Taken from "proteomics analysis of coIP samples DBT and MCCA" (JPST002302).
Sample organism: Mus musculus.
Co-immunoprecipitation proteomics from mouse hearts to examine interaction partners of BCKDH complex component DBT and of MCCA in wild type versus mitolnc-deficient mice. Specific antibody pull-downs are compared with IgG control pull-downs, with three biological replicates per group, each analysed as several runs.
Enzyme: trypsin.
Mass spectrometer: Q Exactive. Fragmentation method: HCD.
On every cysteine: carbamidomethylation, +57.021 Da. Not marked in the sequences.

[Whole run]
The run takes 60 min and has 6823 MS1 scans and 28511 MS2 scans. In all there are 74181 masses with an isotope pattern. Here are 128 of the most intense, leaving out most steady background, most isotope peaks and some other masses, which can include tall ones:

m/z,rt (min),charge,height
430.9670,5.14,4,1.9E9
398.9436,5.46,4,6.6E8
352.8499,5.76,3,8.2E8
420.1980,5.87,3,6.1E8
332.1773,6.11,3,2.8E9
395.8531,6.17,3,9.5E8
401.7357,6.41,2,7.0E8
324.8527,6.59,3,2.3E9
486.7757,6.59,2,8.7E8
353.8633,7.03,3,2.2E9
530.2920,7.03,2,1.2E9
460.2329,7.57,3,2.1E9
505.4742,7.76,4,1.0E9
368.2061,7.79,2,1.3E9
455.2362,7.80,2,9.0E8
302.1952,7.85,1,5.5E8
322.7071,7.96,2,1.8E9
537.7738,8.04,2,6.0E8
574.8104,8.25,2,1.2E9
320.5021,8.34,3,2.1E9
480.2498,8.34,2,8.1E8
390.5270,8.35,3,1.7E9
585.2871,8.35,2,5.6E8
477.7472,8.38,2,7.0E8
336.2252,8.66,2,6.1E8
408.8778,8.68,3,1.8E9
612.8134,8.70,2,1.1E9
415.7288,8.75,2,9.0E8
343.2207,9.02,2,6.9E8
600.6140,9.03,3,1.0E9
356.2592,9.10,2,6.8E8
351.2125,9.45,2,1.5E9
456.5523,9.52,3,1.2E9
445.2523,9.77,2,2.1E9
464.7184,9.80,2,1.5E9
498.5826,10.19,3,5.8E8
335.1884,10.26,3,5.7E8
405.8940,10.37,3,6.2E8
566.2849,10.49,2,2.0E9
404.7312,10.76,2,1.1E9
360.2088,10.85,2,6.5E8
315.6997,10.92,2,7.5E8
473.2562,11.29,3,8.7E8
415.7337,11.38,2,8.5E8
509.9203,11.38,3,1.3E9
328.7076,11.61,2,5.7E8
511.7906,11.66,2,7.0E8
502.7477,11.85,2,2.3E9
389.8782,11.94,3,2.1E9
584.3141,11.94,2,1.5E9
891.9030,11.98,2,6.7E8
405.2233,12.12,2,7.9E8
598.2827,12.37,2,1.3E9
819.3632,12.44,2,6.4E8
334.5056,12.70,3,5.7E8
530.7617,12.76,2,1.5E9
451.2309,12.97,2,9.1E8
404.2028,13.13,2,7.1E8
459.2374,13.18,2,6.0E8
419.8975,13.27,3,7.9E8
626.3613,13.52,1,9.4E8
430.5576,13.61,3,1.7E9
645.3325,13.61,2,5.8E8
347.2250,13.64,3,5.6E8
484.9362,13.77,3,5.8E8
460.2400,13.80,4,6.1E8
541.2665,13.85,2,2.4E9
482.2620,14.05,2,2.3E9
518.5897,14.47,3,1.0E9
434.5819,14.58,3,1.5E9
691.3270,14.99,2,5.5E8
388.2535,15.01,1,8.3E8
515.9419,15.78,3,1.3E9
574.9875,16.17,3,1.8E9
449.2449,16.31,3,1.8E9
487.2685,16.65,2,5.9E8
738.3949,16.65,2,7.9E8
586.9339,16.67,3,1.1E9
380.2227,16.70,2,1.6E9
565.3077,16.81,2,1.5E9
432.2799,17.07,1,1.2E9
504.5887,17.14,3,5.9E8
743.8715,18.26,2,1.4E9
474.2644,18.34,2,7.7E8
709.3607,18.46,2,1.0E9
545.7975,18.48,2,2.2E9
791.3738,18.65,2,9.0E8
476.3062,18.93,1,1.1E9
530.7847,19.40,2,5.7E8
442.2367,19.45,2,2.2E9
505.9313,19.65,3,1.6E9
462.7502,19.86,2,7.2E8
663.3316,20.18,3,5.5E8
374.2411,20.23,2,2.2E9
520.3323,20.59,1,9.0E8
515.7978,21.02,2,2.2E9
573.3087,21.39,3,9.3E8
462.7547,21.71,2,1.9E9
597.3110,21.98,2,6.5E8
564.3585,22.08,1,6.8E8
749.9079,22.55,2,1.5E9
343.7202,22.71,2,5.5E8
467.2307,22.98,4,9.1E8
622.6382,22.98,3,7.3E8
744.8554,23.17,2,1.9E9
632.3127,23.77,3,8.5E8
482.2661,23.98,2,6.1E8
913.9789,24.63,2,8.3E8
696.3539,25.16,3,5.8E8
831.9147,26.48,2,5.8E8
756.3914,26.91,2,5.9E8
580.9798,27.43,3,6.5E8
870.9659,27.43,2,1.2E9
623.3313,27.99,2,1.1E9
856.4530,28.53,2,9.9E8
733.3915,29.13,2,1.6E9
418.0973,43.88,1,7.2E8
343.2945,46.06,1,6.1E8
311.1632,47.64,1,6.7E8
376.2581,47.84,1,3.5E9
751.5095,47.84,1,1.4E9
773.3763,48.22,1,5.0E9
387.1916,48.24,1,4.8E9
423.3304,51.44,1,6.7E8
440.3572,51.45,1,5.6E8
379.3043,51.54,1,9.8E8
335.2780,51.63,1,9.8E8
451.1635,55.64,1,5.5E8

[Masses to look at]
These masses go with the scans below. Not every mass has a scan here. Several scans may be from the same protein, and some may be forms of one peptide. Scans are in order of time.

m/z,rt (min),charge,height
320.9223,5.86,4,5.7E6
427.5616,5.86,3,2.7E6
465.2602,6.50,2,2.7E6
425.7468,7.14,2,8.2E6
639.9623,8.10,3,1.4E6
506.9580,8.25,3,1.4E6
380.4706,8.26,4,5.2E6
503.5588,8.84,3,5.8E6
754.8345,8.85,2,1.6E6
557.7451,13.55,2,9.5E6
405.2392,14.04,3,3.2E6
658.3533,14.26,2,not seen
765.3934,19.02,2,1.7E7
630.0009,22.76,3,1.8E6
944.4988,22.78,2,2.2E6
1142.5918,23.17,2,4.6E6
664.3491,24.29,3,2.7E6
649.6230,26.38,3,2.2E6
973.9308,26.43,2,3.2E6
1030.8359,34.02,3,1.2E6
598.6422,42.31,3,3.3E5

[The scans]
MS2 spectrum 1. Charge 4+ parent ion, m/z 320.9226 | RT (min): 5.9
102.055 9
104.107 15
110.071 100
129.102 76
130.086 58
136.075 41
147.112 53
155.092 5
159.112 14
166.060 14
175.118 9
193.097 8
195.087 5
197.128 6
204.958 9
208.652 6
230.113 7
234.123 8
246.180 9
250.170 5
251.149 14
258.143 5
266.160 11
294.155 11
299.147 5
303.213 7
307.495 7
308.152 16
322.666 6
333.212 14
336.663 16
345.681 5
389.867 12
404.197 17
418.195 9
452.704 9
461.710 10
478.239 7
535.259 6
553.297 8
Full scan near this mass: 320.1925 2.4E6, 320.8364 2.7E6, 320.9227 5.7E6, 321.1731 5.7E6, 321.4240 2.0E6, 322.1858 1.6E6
Call: IHKPDHGYSVK [confident, 99%]
From: Collagen alpha-6(VI) chain (Col6a6, Q8C6K9)
Annotation: 110.071 -> imm(H), 129.102 -> y(1)-H2O, 130.086 -> y(1)-NH3, 136.075 -> imm(Y), 147.112 -> y(1), 195.087 -> int HG, 246.180 -> y(2), 251.149 -> b(2), 266.160 -> int HK, 333.212 -> y(3), 345.681 -> y(6)++, 389.867 -> y(10)+++, 478.239 -> int HKPD, 553.297 -> y(5)

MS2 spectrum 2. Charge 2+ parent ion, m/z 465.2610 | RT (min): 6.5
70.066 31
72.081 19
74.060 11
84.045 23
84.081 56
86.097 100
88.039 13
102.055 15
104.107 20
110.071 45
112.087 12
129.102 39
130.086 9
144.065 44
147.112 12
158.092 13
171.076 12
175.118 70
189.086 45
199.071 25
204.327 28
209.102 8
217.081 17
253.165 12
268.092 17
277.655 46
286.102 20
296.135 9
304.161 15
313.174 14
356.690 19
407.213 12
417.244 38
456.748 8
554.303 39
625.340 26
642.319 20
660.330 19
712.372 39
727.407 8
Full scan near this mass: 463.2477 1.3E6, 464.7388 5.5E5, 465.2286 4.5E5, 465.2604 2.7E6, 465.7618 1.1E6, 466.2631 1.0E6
Call: LREENIR [tentative, 60%]
Annotation: 84.045 -> imm(E-H2O), 86.097 -> imm(L/I), 102.055 -> imm(E), 112.087 -> imm(R-NH3), 158.092 -> y(1)-NH3, 175.118 -> y(1), 253.165 -> b(2)-NH3, 456.748 -> precursor-NH3++, 642.319 -> b(5), 660.330 -> y(5)

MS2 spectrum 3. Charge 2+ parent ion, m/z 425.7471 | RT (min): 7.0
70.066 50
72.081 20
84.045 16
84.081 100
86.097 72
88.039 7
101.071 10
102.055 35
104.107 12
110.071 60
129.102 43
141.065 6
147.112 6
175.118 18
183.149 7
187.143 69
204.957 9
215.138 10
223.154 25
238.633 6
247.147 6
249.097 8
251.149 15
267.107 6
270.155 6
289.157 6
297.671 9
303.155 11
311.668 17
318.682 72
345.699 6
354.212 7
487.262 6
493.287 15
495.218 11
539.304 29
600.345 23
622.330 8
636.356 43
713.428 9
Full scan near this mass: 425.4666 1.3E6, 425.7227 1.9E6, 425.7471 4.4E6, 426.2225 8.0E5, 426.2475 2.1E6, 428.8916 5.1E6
Call: TLPGAHVR [tentative, 50%]
From: Collagen alpha-6(VI) chain (Col6a6, Q8C6K9), if the peptide is right
Annotation: 70.066 -> imm(P), 72.081 -> imm(V), 86.097 -> imm(L/I), 110.071 -> imm(H), 175.118 -> y(1), 187.143 -> a(2), 215.138 -> b(2), 270.155 -> y(5)++, 289.157 -> b(6)++, 318.682 -> y(6)++, 539.304 -> y(5), 636.356 -> y(6)

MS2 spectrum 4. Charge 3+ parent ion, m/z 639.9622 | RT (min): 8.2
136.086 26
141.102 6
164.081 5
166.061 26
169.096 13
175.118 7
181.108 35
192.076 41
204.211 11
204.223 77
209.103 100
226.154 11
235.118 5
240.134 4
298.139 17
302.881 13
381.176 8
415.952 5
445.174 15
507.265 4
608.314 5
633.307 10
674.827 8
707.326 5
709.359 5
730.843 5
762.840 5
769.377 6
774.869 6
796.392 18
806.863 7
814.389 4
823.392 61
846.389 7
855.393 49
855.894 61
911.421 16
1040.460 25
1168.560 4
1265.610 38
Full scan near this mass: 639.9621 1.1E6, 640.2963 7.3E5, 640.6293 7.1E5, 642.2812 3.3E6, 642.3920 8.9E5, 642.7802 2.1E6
Call: AHPAEM(+15.99)PKEDSTTFANR [confident, 99%]
From: LIM domain only 7 (Lmo7, A0AAQ4VMW3)
Annotation: 141.102 -> int PA-CO, 169.096 -> int PA, 175.118 -> y(1), 181.108 -> a(2), 209.103 -> b(2), 226.154 -> int PK, 235.118 -> int HP, 298.139 -> int PAE, 445.174 -> int PAEM(+15.99), 507.265 -> y(4), 608.314 -> y(5), 633.307 -> y(11)++, 709.359 -> y(6), 762.840 -> y(13)-NH3++, 774.869 -> y(14)-CH4SO++, 796.392 -> y(7), 806.863 -> y(14)++, 823.392 -> y(15)-CH4SO++, 846.389 -> y(15)-H2O++, 855.393 -> y(15)++, 855.894 -> y(15)++ iso1, 911.421 -> y(8), 1040.460 -> y(9), 1168.560 -> y(10), 1265.610 -> y(11)

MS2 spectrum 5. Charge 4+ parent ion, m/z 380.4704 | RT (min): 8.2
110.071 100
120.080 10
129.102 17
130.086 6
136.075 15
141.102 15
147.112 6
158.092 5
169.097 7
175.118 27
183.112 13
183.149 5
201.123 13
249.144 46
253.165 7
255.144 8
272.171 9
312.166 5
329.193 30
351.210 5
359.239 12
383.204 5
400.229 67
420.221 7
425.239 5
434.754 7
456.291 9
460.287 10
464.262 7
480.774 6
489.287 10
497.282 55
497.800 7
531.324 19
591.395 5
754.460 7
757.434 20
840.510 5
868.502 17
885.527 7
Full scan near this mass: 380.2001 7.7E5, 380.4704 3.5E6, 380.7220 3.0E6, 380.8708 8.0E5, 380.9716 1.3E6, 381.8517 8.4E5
Call: KLRPLYNHPAGPR [confident, 99%]
From: Mitochondrial pyruvate carrier 2 (Mpc2, Q9D023)
Annotation: 110.071 -> imm(H), 136.075 -> imm(Y), 141.102 -> int PA-CO, 158.092 -> y(1)-NH3, 169.097 -> int PA, 175.118 -> y(1), 249.144 -> y(5)++, 255.144 -> y(2)-NH3, 272.171 -> y(2), 312.166 -> y(3)-NH3, 329.193 -> y(3), 383.204 -> y(4)-NH3, 400.229 -> y(4), 434.754 -> b(7)-NH3++, 464.262 -> y(12)+++, 497.282 -> y(5), 591.395 -> b(5)-NH3, 754.460 -> b(6)-NH3, 868.502 -> b(7)-NH3, 885.527 -> b(7)

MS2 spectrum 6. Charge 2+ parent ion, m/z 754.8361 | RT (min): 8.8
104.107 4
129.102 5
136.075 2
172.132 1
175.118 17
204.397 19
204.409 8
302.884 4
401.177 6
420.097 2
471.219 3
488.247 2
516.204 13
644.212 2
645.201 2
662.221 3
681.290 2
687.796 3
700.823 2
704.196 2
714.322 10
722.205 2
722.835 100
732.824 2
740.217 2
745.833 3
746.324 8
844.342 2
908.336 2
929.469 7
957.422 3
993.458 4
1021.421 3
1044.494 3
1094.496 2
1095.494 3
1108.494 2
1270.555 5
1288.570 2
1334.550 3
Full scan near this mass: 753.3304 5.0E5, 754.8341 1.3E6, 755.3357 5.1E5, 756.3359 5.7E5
Call: REDDTSGM(+15.99)LPTDR [fairly confident, 90%]
From: LIM domain only 7 (Lmo7, A0AAQ4VMW3)
Annotation: 175.118 -> y(1), 401.177 -> b(3), 471.219 -> y(4)-NH3, 488.247 -> y(4), 516.204 -> b(4), 722.835 -> precursor-CH4SO++, 745.833 -> precursor-H2O++, 746.324 -> precursor-NH3++, 844.342 -> b(8)-CH4SO, 908.336 -> b(8), 929.469 -> y(9)-CH4SO, 957.422 -> b(9)-CH4SO, 993.458 -> y(9), 1021.421 -> b(9), 1044.494 -> y(10)-CH4SO, 1108.494 -> y(10), 1270.555 -> b(12)-CH4SO, 1288.570 -> y(12)-CH4SO, 1334.550 -> b(12)

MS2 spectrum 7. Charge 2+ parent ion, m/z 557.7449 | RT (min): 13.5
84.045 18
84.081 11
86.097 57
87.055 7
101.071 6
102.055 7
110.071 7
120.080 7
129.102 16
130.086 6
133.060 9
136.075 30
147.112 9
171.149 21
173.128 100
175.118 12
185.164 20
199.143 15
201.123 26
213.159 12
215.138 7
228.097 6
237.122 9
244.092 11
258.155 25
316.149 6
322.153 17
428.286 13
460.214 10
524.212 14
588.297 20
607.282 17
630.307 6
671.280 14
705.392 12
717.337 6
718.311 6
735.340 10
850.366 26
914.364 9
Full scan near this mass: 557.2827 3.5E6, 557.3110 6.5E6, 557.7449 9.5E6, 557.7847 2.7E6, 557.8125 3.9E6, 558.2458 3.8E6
Call: SLDQFSDM(+15.99)R [confident, 99%]
From: LIM domain only 7 (Lmo7, A0AAQ4VMW3)
Annotation: 84.045 -> imm(Q-NH3), 86.097 -> imm(L/I), 101.071 -> imm(Q), 120.080 -> imm(F), 173.128 -> a(2), 175.118 -> y(1), 201.123 -> b(2), 244.092 -> int DQ, 258.155 -> y(2)-CH4SO, 316.149 -> b(3), 322.153 -> y(2), 460.214 -> y(4)-CH4SO, 524.212 -> y(4), 607.282 -> y(5)-CH4SO, 671.280 -> y(5), 735.340 -> y(6)-CH4SO, 850.366 -> y(7)-CH4SO, 914.364 -> y(7)

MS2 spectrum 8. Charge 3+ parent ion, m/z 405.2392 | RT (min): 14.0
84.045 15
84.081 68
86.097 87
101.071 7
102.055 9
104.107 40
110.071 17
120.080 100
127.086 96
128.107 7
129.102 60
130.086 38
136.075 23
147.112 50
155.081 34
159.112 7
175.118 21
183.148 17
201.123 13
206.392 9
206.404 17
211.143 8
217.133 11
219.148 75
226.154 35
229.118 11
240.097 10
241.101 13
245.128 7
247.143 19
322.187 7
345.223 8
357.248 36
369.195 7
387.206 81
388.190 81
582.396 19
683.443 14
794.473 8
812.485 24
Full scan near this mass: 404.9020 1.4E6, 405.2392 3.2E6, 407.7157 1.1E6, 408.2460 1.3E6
Call: unidentified

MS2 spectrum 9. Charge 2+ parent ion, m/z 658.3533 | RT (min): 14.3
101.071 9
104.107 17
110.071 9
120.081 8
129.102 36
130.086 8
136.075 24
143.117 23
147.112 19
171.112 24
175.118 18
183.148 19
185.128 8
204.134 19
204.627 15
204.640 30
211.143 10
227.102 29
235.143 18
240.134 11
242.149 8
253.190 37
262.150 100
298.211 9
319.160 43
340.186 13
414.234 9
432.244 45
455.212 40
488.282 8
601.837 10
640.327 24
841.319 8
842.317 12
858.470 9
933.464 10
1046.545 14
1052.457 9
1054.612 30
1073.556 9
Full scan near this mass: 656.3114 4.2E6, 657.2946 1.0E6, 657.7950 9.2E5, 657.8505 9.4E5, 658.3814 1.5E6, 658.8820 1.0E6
Call: GISAQEIQAGNVK via the M+1 peak [leaning, 80%]
From: Xin actin-binding repeat-containing protein 2 (Xirp2, Q4U4S6), if the peptide is right
Annotation: 101.071 -> imm(Q), 129.102 -> y(1)-H2O, 130.086 -> y(1)-NH3, 143.117 -> a(2), 147.112 -> y(1), 171.112 -> b(2), 240.134 -> b(3)-H2O, 488.282 -> y(5), 858.470 -> y(8)

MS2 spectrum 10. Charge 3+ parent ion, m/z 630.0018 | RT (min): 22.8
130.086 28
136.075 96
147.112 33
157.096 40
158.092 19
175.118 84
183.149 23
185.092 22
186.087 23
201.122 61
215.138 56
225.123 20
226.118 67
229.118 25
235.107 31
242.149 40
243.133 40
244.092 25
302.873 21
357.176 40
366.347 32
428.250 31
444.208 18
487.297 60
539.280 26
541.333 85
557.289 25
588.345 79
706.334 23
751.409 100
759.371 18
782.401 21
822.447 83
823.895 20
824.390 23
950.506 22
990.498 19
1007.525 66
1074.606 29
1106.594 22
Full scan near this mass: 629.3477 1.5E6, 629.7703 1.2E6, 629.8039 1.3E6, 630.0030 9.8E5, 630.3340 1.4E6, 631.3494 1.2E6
Call: IQDLSPQVGQAYTGAALR [confident, 99%]
From: Collagen alpha-6(VI) chain (Col6a6, Q8C6K9)
Annotation: 136.075 -> imm(Y), 157.096 -> int VG, 158.092 -> y(1)-NH3, 175.118 -> y(1), 185.092 -> int SP, 186.087 -> int GQ, 201.122 -> int LS, 225.123 -> b(2)-NH3, 226.118 -> int PQ, 229.118 -> int DL, 235.107 -> int AY, 242.149 -> b(2), 244.092 -> int QD, 357.176 -> b(3), 444.208 -> int QDLS, 487.297 -> y(5), 539.280 -> b(5)-H2O, 557.289 -> b(5), 588.345 -> y(6), 751.409 -> y(7), 782.401 -> b(7), 822.447 -> y(8), 950.506 -> y(9), 990.498 -> y(10)-NH3, 1007.525 -> y(10), 1106.594 -> y(11)

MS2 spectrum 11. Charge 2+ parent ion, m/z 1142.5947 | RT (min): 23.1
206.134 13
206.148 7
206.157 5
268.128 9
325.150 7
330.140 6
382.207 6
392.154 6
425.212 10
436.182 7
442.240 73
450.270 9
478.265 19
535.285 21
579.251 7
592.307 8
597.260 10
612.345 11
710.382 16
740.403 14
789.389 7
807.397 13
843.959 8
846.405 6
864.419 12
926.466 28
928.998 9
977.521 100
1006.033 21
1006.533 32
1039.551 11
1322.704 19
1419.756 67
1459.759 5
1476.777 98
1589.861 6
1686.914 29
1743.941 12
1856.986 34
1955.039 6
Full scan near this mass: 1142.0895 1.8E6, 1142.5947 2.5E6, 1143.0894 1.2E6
Call: not identified

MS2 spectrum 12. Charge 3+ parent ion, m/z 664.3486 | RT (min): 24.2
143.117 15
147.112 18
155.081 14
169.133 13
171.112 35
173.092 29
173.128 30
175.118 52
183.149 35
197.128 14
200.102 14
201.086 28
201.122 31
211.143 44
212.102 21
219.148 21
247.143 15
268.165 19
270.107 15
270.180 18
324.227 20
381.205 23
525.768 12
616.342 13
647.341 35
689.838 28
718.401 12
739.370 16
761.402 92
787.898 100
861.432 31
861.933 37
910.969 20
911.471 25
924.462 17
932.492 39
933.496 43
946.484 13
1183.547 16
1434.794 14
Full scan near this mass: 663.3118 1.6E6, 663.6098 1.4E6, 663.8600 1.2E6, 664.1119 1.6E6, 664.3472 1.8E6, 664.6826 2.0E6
Call: VAVFPVGVGDRYDEAQLR [confident, 99%]
From: von Willebrand factor (Vwf, Q8CIZ8)
Annotation: 143.117 -> a(2), 171.112 -> b(2), 175.118 -> y(1), 270.180 -> b(3), 525.768 -> y(8)++, 616.342 -> y(5), 689.838 -> y(12)++, 739.370 -> y(13)++, 787.898 -> y(14)++, 861.432 -> y(15)++, 861.933 -> y(15)++ iso1, 910.969 -> y(16)++, 911.471 -> y(16)++ iso1, 946.484 -> y(17)++

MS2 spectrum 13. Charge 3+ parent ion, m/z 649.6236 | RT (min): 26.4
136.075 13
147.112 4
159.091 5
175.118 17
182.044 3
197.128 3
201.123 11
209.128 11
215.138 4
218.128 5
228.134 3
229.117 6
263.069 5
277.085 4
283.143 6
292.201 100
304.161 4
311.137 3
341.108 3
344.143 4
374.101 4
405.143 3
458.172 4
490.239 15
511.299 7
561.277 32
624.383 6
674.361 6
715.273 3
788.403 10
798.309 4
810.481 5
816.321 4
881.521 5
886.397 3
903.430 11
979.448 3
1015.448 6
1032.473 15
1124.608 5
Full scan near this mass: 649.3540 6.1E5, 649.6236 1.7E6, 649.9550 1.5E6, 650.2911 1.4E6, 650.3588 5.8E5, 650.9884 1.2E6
Call: YFM(+15.99)EQTVEDNLAWER [confident, 99%]
From: Myomesin 2 (Myom2, Q14BI5)
Annotation: 136.075 -> imm(Y), 159.091 -> imm(W), 175.118 -> y(1), 201.123 -> int TV, 228.134 -> int NL, 229.117 -> int VE, 277.085 -> int M(+15.99)E, 283.143 -> a(2), 304.161 -> y(2), 311.137 -> b(2), 344.143 -> int VED, 405.143 -> int M(+15.99)EQ, 458.172 -> b(3), 490.239 -> y(3), 561.277 -> y(4), 674.361 -> y(5), 715.273 -> b(5), 788.403 -> y(6), 798.309 -> b(6)-H2O, 816.321 -> b(6), 886.397 -> y(7)-NH3, 903.430 -> y(7), 1015.448 -> y(8)-NH3, 1032.473 -> y(8)

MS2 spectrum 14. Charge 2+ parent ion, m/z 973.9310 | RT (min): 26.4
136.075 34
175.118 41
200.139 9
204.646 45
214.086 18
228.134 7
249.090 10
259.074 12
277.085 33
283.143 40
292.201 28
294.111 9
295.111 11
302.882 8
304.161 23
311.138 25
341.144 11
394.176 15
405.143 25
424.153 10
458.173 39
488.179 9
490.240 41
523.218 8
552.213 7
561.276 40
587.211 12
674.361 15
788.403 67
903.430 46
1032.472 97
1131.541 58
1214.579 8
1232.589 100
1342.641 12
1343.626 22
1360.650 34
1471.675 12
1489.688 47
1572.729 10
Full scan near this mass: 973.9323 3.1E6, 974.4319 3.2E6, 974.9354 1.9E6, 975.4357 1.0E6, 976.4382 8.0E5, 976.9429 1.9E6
Same neutral mass as scan 13, in a different charge state and at about the same time. The peaks in common include that scan's y(1), y(2), y(3), y(4), y(5), y(6), y(7) and y(8).
Call: YFM(+15.99)EQTVEDNLAWER [confident, 99%]
From: Myomesin 2 (Myom2, Q14BI5)
Annotation: 136.075 -> imm(Y), 175.118 -> y(1), 200.139 -> int NL-CO, 228.134 -> int NL, 249.090 -> int M(+15.99)E-CO, 259.074 -> int M(+15.99)E-H2O, 277.085 -> int M(+15.99)E, 283.143 -> a(2), 295.111 -> int FM(+15.99), 304.161 -> y(2), 311.138 -> b(2), 394.176 -> b(3)-CH4SO, 405.143 -> int M(+15.99)EQ, 424.153 -> int FM(+15.99)E, 458.173 -> b(3), 490.240 -> y(3), 523.218 -> b(4)-CH4SO, 552.213 -> int FM(+15.99)EQ, 561.276 -> y(4), 587.211 -> b(4), 674.361 -> y(5), 788.403 -> y(6), 903.430 -> y(7), 1032.472 -> y(8), 1131.541 -> y(9), 1214.579 -> y(10)-H2O, 1232.589 -> y(10), 1342.641 -> y(11)-H2O, 1343.626 -> y(11)-NH3, 1360.650 -> y(11), 1471.675 -> y(12)-H2O, 1489.688 -> y(12), 1572.729 -> y(13)-CH4SO

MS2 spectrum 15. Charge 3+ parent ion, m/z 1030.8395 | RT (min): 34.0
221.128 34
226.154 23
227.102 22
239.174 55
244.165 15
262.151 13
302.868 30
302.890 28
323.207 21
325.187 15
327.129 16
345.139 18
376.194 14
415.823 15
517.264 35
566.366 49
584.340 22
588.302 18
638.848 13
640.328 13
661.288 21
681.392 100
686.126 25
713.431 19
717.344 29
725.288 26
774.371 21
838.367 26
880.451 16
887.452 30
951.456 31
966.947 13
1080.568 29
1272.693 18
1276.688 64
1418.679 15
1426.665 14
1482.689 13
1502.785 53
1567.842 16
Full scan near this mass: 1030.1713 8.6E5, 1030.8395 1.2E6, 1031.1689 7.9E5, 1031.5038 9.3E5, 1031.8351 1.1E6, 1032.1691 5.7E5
Call: (+26.02)-VLYDAEISQIHQSVTDTNVILSM(+15.99)DNSR [doubtful, 35%]
From: Keratin, type II cytoskeletal 2 epidermal (KRT2, P35908, Homo sapiens) (or a close relative), a common contaminant, if the peptide is right
Annotation: 239.174 -> b(2), 262.151 -> y(2), 376.194 -> y(3), 517.264 -> b(4), 588.302 -> b(5), 661.288 -> y(6)-CH4SO, 717.344 -> b(6), 725.288 -> y(6), 774.371 -> y(7)-CH4SO, 838.367 -> y(7), 887.452 -> y(8)-CH4SO, 951.456 -> y(8), 966.947 -> y(17)++, 1426.665 -> y(25)++

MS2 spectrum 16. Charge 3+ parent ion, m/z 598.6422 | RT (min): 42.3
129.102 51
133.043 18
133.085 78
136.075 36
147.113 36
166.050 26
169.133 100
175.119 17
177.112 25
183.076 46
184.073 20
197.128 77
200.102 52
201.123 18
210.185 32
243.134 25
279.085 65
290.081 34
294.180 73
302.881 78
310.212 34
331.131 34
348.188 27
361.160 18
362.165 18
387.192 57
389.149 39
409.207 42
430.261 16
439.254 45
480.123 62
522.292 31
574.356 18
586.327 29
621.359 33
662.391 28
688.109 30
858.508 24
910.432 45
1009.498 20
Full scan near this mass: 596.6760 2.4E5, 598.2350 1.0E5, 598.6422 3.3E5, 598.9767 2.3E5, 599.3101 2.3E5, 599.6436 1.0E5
Call: AQPVIEFVCEVLDFK [confident, 99%]
From: Protein argonaute-2 (Ago2, Q8CJG0)
Annotation: 129.102 -> y(1)-H2O, 133.043 -> imm(C(cam)), 147.113 -> y(1), 183.076 -> b(2)-NH3, 200.102 -> b(2), 294.180 -> y(2), 310.212 -> int PVI, 389.149 -> int VCE, 409.207 -> y(3), 439.254 -> int PVIE, 522.292 -> y(4), 621.359 -> y(5), 910.432 -> y(7), 1009.498 -> y(8)

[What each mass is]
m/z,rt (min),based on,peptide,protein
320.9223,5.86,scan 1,IHKPDHGYSVK,Col6a6
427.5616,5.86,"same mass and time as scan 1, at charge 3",IHKPDHGYSVK,Col6a6
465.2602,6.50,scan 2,LREENIR (uncertain),-
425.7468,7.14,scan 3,TLPGAHVR (uncertain),"Col6a6, if the peptide is right"
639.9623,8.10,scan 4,AHPAEM(+15.99)PKEDSTTFANR,Lmo7
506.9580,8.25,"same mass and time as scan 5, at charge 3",KLRPLYNHPAGPR,Mpc2
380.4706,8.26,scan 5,KLRPLYNHPAGPR,Mpc2
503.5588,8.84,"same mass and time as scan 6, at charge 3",REDDTSGM(+15.99)LPTDR,Lmo7
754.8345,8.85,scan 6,REDDTSGM(+15.99)LPTDR,Lmo7
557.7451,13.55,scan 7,SLDQFSDM(+15.99)R,Lmo7
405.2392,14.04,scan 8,not assigned,-
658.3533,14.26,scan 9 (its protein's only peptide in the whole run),GISAQEIQAGNVK via the M+1 peak (uncertain),"Xirp2, if the peptide is right (rests on one peptide)"
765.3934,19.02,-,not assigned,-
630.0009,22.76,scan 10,IQDLSPQVGQAYTGAALR,Col6a6
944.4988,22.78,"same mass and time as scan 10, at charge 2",IQDLSPQVGQAYTGAALR,Col6a6
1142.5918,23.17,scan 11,not assigned,-
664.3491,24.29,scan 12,VAVFPVGVGDRYDEAQLR,Vwf
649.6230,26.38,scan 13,YFM(+15.99)EQTVEDNLAWER,Myom2
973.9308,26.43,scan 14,YFM(+15.99)EQTVEDNLAWER,Myom2
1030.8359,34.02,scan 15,(+26.02)-VLYDAEISQIHQSVTDTNVILSM(+15.99)DNSR (only a guess),"KRT2 of Homo sapiens (or a close relative), a contaminant, if the peptide is right"
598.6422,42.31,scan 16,AQPVIEFVCEVLDFK,Ago2

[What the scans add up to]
- Scans 1 and 10: 2 peptides of Collagen alpha-6(VI) chain (Col6a6, Q8C6K9). These scans cover residues 295-312 and 2146-2156 of its 2265 residues. Scan 3 may belong here too.
- Scans 4, 6 and 7: 3 peptides of LIM domain only 7 (Lmo7, A0AAQ4VMW3). These scans cover residues 783-799, 1028-1036 and 1443-1455 of its 1713 residues.